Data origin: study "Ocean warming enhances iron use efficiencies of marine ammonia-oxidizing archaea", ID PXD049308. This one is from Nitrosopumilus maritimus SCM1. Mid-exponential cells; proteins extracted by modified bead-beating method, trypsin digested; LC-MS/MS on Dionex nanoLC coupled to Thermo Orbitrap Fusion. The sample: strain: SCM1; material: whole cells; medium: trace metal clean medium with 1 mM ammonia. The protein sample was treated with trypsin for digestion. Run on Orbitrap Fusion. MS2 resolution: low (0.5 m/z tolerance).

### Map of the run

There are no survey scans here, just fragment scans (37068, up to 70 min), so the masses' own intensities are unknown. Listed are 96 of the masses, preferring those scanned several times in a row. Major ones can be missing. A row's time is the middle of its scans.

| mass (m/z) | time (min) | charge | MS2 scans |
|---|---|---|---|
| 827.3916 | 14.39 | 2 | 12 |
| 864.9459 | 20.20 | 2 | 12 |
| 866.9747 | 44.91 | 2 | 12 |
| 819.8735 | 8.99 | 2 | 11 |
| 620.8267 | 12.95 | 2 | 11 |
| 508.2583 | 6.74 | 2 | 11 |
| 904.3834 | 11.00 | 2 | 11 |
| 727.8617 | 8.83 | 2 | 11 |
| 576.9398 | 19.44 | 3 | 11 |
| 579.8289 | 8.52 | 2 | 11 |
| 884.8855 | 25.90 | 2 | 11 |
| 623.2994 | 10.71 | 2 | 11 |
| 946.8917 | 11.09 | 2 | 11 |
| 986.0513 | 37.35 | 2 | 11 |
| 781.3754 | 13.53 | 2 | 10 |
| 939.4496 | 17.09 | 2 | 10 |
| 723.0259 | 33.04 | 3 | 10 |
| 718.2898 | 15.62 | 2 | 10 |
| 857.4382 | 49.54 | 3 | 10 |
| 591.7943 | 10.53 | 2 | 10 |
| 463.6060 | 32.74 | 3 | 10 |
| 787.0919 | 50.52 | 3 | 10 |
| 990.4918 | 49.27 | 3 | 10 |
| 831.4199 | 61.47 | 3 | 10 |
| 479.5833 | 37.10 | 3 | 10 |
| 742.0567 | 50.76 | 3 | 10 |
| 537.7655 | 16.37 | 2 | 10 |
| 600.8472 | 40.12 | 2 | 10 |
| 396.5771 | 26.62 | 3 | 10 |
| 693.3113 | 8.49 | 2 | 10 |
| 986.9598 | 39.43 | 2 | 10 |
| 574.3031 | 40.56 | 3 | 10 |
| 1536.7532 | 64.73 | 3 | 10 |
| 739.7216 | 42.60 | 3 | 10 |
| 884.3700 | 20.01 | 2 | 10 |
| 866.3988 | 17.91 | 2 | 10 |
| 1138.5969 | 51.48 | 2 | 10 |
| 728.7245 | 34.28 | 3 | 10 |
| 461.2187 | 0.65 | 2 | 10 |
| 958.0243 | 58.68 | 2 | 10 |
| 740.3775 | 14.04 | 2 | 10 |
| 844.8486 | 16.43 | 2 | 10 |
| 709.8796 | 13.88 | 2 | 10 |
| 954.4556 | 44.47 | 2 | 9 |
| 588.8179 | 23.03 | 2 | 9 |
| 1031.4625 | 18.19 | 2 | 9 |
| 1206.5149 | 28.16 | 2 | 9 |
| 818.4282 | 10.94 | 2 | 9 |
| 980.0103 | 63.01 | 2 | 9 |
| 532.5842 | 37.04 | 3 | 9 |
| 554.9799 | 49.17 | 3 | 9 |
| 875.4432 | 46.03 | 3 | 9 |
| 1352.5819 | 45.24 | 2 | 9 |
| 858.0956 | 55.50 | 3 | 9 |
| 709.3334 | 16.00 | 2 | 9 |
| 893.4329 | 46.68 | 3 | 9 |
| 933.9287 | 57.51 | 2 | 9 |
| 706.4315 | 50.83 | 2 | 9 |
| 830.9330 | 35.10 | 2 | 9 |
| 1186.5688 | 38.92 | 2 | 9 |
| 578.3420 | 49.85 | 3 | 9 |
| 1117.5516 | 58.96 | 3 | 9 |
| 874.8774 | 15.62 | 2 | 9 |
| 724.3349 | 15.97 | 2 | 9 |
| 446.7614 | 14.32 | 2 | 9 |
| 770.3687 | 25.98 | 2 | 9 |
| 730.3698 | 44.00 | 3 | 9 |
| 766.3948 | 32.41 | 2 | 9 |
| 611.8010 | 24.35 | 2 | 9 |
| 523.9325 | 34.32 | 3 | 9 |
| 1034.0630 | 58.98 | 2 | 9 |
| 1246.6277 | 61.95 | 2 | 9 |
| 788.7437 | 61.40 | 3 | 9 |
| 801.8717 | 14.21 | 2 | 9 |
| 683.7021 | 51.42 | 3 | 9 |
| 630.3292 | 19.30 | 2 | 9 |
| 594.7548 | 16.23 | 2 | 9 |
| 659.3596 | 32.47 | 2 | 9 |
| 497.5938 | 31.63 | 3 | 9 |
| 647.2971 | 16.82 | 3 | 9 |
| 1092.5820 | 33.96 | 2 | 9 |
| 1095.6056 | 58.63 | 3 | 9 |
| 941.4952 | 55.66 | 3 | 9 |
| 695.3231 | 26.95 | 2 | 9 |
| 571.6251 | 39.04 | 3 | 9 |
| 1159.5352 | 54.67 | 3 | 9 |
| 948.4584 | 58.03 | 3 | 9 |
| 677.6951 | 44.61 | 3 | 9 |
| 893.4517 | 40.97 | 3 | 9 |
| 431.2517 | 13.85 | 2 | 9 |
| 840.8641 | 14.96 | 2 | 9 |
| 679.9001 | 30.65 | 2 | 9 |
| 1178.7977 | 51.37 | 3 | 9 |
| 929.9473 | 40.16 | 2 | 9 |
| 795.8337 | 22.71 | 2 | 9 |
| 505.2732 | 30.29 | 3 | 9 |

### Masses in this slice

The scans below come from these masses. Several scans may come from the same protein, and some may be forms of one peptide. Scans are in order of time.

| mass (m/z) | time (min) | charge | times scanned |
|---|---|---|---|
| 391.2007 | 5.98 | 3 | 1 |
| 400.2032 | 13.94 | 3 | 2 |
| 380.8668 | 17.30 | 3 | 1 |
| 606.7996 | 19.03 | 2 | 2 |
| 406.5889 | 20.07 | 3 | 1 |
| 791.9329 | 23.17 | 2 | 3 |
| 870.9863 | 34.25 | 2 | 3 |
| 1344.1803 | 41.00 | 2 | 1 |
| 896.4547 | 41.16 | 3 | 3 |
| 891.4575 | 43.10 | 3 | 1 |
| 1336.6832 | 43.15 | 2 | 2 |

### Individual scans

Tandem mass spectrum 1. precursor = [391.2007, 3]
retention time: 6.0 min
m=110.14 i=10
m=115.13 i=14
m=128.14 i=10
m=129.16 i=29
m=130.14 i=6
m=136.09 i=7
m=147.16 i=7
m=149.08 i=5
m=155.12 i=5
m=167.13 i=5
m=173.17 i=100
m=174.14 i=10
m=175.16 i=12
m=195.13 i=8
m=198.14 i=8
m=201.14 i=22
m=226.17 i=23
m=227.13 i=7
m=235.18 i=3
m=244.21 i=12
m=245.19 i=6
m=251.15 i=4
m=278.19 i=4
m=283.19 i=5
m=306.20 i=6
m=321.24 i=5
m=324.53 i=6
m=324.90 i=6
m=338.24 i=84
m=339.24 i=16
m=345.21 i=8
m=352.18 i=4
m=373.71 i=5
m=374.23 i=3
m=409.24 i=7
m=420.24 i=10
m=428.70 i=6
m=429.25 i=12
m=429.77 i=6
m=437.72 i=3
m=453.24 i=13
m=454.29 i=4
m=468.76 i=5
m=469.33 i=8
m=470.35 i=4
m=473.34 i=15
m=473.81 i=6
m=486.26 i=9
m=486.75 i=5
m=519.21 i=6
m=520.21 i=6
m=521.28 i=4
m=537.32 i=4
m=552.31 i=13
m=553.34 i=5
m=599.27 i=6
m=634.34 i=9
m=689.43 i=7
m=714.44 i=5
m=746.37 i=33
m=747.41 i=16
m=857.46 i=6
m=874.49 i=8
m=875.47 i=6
Labelled peaks: 110.14 is Imm-H, 136.09 is Imm-Y, 173.17 is a2, 175.16 is y1, 201.14 is b2, 338.24 is y2, 345.21 is y5^2+, 373.71 is y6^2+, 437.72 is y7^2+, 453.24 is y3, 454.29 is y3 isotope, 486.26 is y8^2+, 552.31 is y4, 553.34 is y4 isotope, 689.43 is y5, 746.37 is y6, 747.41 is y6 isotope, 857.46 is y7-17, 874.49 is y7
Possible peptides: {"TVPQGHVDYR": "99%"}
From: Thymidylate synthase complementing protein ThyX (Nmar_0698, A9A4A5)

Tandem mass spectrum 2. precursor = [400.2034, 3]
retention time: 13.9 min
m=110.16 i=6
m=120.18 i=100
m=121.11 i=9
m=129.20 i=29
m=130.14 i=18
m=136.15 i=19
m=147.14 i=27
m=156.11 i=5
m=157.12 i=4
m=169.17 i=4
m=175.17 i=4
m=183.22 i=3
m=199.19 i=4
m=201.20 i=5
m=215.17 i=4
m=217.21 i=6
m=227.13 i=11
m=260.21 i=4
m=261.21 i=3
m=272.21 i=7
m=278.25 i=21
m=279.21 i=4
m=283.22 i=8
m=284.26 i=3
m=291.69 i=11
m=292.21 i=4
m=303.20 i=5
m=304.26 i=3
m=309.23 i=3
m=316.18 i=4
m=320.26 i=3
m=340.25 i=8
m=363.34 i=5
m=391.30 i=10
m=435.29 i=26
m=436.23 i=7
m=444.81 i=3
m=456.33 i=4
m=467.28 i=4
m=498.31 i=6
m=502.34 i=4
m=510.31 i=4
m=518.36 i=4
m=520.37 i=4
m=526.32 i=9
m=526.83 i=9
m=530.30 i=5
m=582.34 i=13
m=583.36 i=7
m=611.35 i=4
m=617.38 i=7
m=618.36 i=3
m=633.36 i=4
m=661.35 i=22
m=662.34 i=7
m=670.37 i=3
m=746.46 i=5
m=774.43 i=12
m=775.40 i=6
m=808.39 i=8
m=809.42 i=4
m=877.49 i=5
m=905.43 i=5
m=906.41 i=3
Labelled peaks: 120.18 is Imm-F, 129.20 is y1-18, 136.15 is Imm-Y, 147.14 is y1, 260.21 is y2-18, 278.25 is y2, 291.69 is b4^2+, 309.23 is y5^2+, 340.25 is b5^2+, 391.30 is y3, 444.81 is y7^2+, 467.28 is b3, 502.34 is y4-18, 520.37 is y4, 526.32 is y8^2+, 582.34 is b4, 617.38 is y5, 618.36 is y5 isotope, 661.35 is b5-18, 808.39 is b6, 809.42 is b6 isotope
Possible peptides: {"FYRDPEIMK": "99%"}
From: Thymidylate synthase complementing protein ThyX (Nmar_0698, A9A4A5)

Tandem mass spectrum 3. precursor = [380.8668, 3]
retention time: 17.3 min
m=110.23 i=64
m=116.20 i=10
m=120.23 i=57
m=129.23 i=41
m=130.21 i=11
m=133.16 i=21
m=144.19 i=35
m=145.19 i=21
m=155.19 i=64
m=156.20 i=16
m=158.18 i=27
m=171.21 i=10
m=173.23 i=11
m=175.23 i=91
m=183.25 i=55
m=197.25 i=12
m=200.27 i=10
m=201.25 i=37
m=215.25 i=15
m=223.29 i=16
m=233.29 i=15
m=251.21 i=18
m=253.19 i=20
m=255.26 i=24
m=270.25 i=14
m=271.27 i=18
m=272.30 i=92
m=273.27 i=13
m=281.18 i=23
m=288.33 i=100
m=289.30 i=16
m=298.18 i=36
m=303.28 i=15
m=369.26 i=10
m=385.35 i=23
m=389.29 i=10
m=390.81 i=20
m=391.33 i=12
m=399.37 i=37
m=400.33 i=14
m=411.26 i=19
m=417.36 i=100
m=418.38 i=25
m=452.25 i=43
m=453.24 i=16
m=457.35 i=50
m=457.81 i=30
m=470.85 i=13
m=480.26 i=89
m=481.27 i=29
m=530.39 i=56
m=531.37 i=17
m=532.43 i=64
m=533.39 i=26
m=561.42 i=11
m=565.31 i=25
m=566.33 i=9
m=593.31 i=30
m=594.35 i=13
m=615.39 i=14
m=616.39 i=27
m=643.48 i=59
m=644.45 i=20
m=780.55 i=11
Labelled peaks: 110.23 is Imm-H, 158.18 is y1-17, 173.23 is a2, 175.23 is y1, 201.25 is b2, 270.25 is y2-18, 271.27 is y2-17, 288.33 is y2, 390.81 is y6^2+, 417.36 is y3, 418.38 is y3 isotope, 470.85 is y7^2+, 530.39 is y4, 531.37 is y4 isotope, 593.31 is b5-18, 594.35 is b5-18 isotope, 643.48 is y5, 644.45 is y5 isotope, 780.55 is y6
Possible peptides: {"EAC[Carbamidomethyl]HLIELR": "99%"}
From: Thymidylate synthase complementing protein ThyX (Nmar_0698, A9A4A5)

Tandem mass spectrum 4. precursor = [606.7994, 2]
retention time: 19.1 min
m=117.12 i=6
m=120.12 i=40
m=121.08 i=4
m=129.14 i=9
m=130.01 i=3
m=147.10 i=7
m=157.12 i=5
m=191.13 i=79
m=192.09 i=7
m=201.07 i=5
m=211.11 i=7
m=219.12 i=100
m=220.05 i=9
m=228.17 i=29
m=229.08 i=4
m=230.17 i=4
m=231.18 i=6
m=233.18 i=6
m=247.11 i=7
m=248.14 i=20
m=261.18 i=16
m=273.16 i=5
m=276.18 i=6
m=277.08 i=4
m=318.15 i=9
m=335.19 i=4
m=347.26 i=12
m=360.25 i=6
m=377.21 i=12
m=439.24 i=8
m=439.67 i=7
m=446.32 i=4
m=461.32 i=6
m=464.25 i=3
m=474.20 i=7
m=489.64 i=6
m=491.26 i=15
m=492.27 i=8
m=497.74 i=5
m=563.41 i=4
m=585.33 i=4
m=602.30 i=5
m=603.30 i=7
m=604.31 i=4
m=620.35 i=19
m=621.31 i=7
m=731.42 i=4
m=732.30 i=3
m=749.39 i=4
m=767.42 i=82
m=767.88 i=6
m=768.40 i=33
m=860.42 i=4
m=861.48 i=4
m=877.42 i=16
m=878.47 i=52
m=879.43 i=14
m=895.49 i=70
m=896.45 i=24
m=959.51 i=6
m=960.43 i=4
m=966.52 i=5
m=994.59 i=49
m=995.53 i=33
Labelled peaks: 120.12 is Imm-F, 129.14 is y1-18, 147.10 is y1, 191.13 is a2, 201.07 is b2-18, 219.12 is b2, 276.18 is y2, 318.15 is b3, 360.25 is y3-17, 377.21 is y3, 446.32 is b4, 474.20 is y4-17, 491.26 is y4, 497.74 is y8^2+, 602.30 is y5-18, 603.30 is y5-17, 604.31 is y5-17 isotope, 620.35 is y5, 621.31 is y5 isotope, 749.39 is y6-18, 767.42 is y6, 877.42 is y7-18, 878.47 is y7-17, 879.43 is y7-17 isotope, 895.49 is y7, 896.45 is y7 isotope, 994.59 is y8, 995.53 is y8 isotope
Possible peptides: {"AFVQFENTEK": "98%"}
From: Large ribosomal subunit protein uL23 (rpl23, A9A5J2)

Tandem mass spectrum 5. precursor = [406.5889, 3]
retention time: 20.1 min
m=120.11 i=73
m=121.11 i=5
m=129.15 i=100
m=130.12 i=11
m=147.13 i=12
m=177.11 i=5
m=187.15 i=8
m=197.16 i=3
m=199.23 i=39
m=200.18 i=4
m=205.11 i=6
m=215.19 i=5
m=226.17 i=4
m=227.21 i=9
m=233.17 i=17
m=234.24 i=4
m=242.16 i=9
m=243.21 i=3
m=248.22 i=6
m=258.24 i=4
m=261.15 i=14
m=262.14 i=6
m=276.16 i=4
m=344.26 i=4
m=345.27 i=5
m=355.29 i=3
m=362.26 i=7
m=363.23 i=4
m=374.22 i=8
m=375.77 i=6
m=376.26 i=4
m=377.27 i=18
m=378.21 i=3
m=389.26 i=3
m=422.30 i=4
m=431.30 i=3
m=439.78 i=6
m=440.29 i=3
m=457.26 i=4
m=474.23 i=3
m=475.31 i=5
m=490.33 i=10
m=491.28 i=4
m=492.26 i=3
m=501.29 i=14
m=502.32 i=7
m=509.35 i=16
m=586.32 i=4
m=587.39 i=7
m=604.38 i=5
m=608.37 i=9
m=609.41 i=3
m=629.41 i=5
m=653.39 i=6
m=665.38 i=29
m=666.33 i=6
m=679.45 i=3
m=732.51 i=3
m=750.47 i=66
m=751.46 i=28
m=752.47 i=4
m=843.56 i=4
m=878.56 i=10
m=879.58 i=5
Labelled peaks: 129.15 is y1-18, 147.13 is y1, 199.23 is a2, 227.21 is b2, 258.24 is y2-18, 276.16 is y2, 375.77 is y6^2+, 377.27 is y3, 378.21 is y3 isotope, 439.78 is y7^2+, 490.33 is y4, 491.28 is y4 isotope, 653.39 is y5, 750.47 is y6, 751.46 is y6 isotope, 878.56 is y7, 879.58 is y7 isotope
Possible peptides: {"IILKPYITEK": "99%"}
From: Large ribosomal subunit protein uL23 (rpl23, A9A5J2)

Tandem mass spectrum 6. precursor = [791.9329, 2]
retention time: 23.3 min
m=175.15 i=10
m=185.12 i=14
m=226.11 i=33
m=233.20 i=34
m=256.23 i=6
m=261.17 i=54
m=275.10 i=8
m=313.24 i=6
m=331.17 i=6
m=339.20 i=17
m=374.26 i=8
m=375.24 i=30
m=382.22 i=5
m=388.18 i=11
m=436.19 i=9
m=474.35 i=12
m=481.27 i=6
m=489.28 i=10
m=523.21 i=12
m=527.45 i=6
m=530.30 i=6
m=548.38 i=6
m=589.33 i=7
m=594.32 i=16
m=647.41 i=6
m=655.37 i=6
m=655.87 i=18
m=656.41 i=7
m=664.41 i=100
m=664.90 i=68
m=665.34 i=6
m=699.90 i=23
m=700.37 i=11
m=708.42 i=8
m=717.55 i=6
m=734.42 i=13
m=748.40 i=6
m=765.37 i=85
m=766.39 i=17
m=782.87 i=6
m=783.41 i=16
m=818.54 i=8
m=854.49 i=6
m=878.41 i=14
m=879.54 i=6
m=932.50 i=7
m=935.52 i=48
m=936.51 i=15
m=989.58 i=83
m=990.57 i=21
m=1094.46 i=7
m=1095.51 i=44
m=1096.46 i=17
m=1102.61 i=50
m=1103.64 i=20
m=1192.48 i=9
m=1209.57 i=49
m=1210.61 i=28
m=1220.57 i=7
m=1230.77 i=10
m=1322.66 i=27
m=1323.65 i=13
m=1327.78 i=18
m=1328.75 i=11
Labelled peaks: 175.15 is y1, 185.12 is b2, 256.23 is b3, 375.24 is y3, 474.35 is y4, 481.27 is b5, 589.33 is y5, 594.32 is b6, 655.37 is y12-18^2+, 664.41 is y12^2+, 699.90 is y13^2+, 717.55 is y6, 748.40 is b8-17, 765.37 is b8, 766.39 is b8 isotope, 782.87 is parent-18^2+, 818.54 is y7, 932.50 is y8, 989.58 is y9, 990.57 is y9 isotope, 1102.61 is y10, 1103.64 is y10 isotope, 1230.77 is y11, 1327.78 is y12, 1328.75 is y12 isotope
Possible peptides: {"IAAPQIGNTQDVSLR": "99%"}
From: Aliphatic sulfonates family ABC transporter, periplsmic ligand-binding protein (Nmar_1285, A9A1K2)

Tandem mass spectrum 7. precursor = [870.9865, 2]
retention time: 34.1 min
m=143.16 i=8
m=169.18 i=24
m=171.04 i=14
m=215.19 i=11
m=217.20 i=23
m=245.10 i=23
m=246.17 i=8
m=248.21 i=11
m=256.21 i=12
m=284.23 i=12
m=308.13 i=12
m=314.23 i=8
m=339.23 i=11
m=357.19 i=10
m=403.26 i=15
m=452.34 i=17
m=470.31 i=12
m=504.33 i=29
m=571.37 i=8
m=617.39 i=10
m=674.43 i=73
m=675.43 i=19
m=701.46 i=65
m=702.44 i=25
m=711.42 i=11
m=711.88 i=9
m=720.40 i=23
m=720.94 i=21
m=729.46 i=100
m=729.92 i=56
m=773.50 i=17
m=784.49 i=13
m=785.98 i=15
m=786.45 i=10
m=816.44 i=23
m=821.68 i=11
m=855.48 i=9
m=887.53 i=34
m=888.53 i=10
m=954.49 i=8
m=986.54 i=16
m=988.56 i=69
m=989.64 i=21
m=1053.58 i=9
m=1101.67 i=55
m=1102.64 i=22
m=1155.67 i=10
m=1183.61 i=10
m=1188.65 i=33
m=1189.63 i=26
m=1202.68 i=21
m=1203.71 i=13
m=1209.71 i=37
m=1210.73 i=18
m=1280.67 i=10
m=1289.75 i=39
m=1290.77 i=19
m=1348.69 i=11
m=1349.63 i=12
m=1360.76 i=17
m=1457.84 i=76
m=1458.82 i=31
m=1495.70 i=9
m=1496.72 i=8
Labelled peaks: 143.16 is a2, 171.04 is b2, 215.19 is y2-17, 256.21 is a3, 284.23 is b3, 403.26 is y4, 452.34 is b5, 504.33 is y5, 617.39 is y6, 674.43 is y7, 675.43 is y7 isotope, 729.46 is y15^2+, 773.50 is y8, 785.98 is y16^2+, 887.53 is y9, 888.53 is y9 isotope, 988.56 is y10, 989.64 is y10 isotope, 1101.67 is y11, 1102.64 is y11 isotope, 1202.68 is y12, 1203.71 is y12 isotope, 1289.75 is y13, 1290.77 is y13 isotope, 1360.76 is y14, 1457.84 is y15, 1458.82 is y15 isotope
Possible peptides: {"GLLPASTLTNVGITGNGR": "99%"}
From: Thymidylate synthase complementing protein ThyX (Nmar_0698, A9A4A5)

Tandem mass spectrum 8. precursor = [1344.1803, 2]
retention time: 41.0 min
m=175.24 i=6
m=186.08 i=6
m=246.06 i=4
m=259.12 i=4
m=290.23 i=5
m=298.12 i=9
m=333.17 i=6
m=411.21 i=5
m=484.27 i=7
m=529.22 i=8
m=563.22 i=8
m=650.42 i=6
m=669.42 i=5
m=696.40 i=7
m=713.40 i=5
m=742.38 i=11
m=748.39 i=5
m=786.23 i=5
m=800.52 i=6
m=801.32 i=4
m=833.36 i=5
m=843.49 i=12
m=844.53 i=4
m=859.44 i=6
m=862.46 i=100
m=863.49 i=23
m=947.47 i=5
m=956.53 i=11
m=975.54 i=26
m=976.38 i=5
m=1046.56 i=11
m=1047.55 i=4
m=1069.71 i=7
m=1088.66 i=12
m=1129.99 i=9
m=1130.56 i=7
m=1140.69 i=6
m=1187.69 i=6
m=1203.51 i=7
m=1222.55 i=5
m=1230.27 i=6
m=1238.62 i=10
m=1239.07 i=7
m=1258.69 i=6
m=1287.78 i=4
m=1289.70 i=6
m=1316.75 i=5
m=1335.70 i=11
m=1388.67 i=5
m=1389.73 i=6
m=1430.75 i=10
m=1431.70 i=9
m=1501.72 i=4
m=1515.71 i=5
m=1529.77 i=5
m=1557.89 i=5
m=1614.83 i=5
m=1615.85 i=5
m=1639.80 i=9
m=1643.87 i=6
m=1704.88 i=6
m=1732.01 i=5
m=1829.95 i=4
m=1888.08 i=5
Labelled peaks: 175.24 is y1, 290.23 is y2, 411.21 is b4-18, 696.40 is b6-17, 713.40 is b6, 742.38 is y6, 800.52 is b7, 801.32 is b7 isotope, 843.49 is y7, 844.53 is y7 isotope, 956.53 is y8, 1069.71 is y9, 1129.99 is y20^2+, 1130.56 is b10, 1140.69 is y10, 1287.78 is y11, 1529.77 is b14-18, 1557.89 is y14, 1732.01 is b16, 1888.08 is y17
Possible peptides: {"ILSDHFSNTDGNVFAIITPQQVDR": "99%"}
From: Thymidylate synthase complementing protein ThyX (Nmar_0698, A9A4A5)

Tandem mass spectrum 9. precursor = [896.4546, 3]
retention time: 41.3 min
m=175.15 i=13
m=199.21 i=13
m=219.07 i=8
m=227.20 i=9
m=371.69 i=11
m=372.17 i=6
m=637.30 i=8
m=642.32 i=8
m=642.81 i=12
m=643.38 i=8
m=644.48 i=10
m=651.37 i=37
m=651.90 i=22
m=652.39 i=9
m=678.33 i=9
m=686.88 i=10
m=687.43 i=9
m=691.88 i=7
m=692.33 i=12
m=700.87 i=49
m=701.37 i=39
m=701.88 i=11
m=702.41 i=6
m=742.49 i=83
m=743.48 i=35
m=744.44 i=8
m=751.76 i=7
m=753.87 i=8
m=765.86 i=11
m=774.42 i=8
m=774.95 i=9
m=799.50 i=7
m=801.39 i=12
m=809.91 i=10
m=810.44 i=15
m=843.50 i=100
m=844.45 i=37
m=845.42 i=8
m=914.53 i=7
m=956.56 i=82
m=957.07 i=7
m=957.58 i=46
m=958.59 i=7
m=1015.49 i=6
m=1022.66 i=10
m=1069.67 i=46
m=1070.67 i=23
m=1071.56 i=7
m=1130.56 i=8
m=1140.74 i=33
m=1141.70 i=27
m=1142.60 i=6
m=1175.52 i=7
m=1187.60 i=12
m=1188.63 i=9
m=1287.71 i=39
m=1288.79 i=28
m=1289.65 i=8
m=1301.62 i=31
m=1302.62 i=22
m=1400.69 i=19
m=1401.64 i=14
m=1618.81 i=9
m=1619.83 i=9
Same neutral mass as scan 8, in a different charge state and at about the same time. Recurring here: that scan's b10, y1, y6, y7, y8, y9, y10 and y11.
Labelled peaks: 175.15 is y1, 199.21 is a2, 227.20 is b2, 371.69 is y6^2+, 642.32 is b12-18^2+, 644.48 is y11^2+, 651.37 is b12^2+, 691.88 is b13-18^2+, 700.87 is b13^2+, 742.49 is y6, 743.48 is y6 isotope, 753.87 is y20^3+, 774.42 is b14^2+, 809.91 is b15^2+, 843.50 is y7, 844.45 is y7 isotope, 914.53 is b8, 956.56 is y8, 1015.49 is b9, 1069.67 is y9, 1070.67 is y9 isotope, 1130.56 is b10, 1140.74 is y10, 1141.70 is y10 isotope, 1187.60 is b11 or y21^2+, 1287.71 is y11, 1288.79 is y11 isotope, 1301.62 is b12, 1302.62 is b12 isotope, 1400.69 is b13, 1401.64 is b13 isotope, 1618.81 is b15, 1619.83 is b15 isotope
Possible peptides: {"ILSDHFSNTDGNVFAIITPQQVDR": "99%"}
From: Thymidylate synthase complementing protein ThyX (Nmar_0698, A9A4A5)

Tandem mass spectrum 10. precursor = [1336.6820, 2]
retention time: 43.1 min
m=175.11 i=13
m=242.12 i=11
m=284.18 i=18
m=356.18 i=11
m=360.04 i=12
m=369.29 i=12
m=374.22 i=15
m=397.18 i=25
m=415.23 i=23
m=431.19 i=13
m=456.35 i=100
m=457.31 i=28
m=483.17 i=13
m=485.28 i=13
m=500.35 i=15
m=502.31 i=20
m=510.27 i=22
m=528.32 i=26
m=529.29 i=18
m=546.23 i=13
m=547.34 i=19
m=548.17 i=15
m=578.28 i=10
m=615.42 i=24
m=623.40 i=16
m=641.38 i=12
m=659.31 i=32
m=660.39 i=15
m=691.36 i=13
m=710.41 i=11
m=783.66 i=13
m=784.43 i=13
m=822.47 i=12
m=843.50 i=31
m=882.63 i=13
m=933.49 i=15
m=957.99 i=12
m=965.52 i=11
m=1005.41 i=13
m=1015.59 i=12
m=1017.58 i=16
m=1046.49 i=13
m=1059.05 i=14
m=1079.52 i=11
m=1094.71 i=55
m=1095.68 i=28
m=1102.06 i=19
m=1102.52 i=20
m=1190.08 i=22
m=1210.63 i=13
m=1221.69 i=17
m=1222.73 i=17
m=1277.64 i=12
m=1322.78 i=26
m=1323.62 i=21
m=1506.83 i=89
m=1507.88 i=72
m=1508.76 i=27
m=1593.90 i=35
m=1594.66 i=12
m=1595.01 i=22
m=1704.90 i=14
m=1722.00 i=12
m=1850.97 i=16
Labelled peaks: 356.18 is y3-18, 374.22 is y3, 397.18 is b4-18, 415.23 is b4, 485.28 is y4-17, 500.35 is a5, 502.31 is y4, 510.27 is b5-18, 528.32 is b5, 615.42 is y5, 641.38 is b6-18, 659.31 is b6, 660.39 is b6 isotope, 710.41 is y6-18, 822.47 is b7, 843.50 is y7, 933.49 is b8-18, 1079.52 is b9, 1221.69 is y10, 1322.78 is y11, 1323.62 is y11 isotope, 1506.83 is y13, 1507.88 is y13 isotope, 1593.90 is y14, 1704.90 is y15-17, 1722.00 is y15, 1850.97 is y16
Possible peptides: {"IITSIMYEQSPSTSYQDILQQVK": "99%"}
From: Thymidylate synthase complementing protein ThyX (Nmar_0698, A9A4A5)

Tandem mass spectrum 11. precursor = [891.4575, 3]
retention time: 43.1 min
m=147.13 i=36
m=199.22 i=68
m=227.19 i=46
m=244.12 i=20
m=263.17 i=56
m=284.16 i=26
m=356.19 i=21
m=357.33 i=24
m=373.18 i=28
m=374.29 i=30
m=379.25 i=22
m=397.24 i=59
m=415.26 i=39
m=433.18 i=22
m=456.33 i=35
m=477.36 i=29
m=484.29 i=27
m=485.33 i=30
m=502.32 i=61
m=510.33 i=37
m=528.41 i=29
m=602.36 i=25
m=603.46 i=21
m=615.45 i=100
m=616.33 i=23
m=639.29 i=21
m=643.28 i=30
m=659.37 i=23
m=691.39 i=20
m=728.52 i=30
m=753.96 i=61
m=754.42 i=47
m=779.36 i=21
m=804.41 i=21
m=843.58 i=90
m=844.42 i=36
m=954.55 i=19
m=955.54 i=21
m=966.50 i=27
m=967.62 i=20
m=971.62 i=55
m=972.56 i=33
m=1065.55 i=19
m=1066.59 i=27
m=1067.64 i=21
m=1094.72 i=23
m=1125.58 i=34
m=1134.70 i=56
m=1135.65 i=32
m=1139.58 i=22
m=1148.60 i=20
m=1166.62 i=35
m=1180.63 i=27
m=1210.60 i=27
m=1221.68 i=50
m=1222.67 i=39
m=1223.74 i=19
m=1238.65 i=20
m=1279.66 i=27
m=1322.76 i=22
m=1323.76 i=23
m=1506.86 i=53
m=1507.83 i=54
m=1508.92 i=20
Same neutral mass as scan 10, in a different charge state and at about the same time. The peaks in common include that scan's b6, y3, y4, y5, y7, y10, y11 and y13.
Labelled peaks: 147.13 is y1, 199.22 is a2, 227.19 is b2, 356.19 is y3-18, 357.33 is y3-17, 374.29 is y3, 397.24 is b4-18, 415.26 is b4, 484.29 is y4-18, 485.33 is y4-17, 502.32 is y4, 510.33 is b5-18, 528.41 is b5, 615.45 is y5, 616.33 is y5 isotope, 659.37 is b6, 728.52 is y6, 753.96 is y13^2+, 804.41 is b7-18, 843.58 is y7, 844.42 is y7 isotope, 954.55 is y8-17, 971.62 is y8, 972.56 is y8 isotope, 1134.70 is y9, 1135.65 is y9 isotope, 1148.60 is b10-18, 1166.62 is b10, 1221.68 is y10, 1222.67 is y10 isotope, 1322.76 is y11, 1506.86 is y13, 1507.83 is y13 isotope
Possible peptides: {"IITSIMYEQSPSTSYQDILQQVK": "99%"}
From: Thymidylate synthase complementing protein ThyX (Nmar_0698, A9A4A5)

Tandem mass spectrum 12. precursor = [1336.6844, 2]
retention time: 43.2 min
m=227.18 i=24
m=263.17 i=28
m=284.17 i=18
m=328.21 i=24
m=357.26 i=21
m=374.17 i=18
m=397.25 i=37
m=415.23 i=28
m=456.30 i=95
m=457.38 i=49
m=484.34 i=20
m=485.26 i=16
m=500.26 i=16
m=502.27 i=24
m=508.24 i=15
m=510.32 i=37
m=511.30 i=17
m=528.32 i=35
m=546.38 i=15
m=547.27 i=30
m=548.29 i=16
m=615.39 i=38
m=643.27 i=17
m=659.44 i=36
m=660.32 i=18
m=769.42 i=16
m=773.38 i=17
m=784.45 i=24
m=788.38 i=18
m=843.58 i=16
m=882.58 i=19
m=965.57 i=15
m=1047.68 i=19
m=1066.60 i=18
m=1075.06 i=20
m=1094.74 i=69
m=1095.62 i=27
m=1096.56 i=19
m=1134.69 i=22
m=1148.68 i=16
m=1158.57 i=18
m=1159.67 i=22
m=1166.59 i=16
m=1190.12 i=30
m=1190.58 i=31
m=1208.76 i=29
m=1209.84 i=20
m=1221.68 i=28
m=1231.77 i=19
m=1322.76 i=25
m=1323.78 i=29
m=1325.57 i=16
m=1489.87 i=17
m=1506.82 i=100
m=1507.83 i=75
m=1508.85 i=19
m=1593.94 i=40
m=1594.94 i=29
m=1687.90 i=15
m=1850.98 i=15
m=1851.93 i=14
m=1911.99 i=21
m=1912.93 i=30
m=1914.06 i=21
The same neutral mass as scan 11, at another charge and at about the same time. Recurring here: that scan's y3, y4, y5, y7, y9, y10, y11 and y13.
Labelled peaks: 227.18 is b2, 328.21 is b3, 357.26 is y3-17, 374.17 is y3, 397.25 is b4-18, 415.23 is b4, 484.34 is y4-18, 502.27 is y4, 510.32 is b5-18, 528.32 is b5, 615.39 is y5, 659.44 is b6, 660.32 is b6 isotope, 788.38 is y14-18^2+, 843.58 is y7, 1134.69 is y9, 1148.68 is b10-18, 1166.59 is b10, 1221.68 is y10, 1322.76 is y11, 1489.87 is y13-17, 1506.82 is y13, 1507.83 is y13 isotope, 1593.94 is y14, 1594.94 is y14 isotope, 1850.98 is y16, 1851.93 is y16 isotope
Possible peptides: {"IITSIMYEQSPSTSYQDILQQVK": "99%"}
From: Thymidylate synthase complementing protein ThyX (Nmar_0698, A9A4A5)

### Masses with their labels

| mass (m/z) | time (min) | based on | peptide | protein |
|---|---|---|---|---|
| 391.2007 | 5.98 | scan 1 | TVPQGHVDYR | Thymidylate synthase complementing protein ThyX (A9A4A5) |
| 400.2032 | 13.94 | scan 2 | FYRDPEIMK | Thymidylate synthase complementing protein ThyX (A9A4A5) |
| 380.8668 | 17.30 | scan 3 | EAC[Carbamidomethyl]HLIELR | Thymidylate synthase complementing protein ThyX (A9A4A5) |
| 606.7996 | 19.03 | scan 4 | AFVQFENTEK | rpl23 |
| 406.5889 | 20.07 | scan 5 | IILKPYITEK | rpl23 |
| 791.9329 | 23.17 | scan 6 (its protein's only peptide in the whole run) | IAAPQIGNTQDVSLR | Aliphatic sulfonates family ABC transporter, periplsmic ligand-binding protein (A9A1K2) (rests on one peptide) |
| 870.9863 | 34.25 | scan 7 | GLLPASTLTNVGITGNGR | Thymidylate synthase complementing protein ThyX (A9A4A5) |
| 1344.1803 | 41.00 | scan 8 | ILSDHFSNTDGNVFAIITPQQVDR | Thymidylate synthase complementing protein ThyX (A9A4A5) |
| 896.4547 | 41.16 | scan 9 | ILSDHFSNTDGNVFAIITPQQVDR | Thymidylate synthase complementing protein ThyX (A9A4A5) |
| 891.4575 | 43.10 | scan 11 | IITSIMYEQSPSTSYQDILQQVK | Thymidylate synthase complementing protein ThyX (A9A4A5) |
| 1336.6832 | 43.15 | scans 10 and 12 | IITSIMYEQSPSTSYQDILQQVK | Thymidylate synthase complementing protein ThyX (A9A4A5) |

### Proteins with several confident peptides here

- Scans 1, 2, 3, 7, 8, 9, 10, 11 and 12: 6 peptides of Thymidylate synthase complementing protein ThyX (Nmar_0698, A9A4A5). These scans cover residues 18-41, 136-144, 225-242, 333-355 and 479-497 of its 545 residues.
- Scans 4 and 5: 2 peptides of Large ribosomal subunit protein uL23 (rpl23, A9A5J2). These scans cover residues 9-18 and 68-77 of its 88 residues.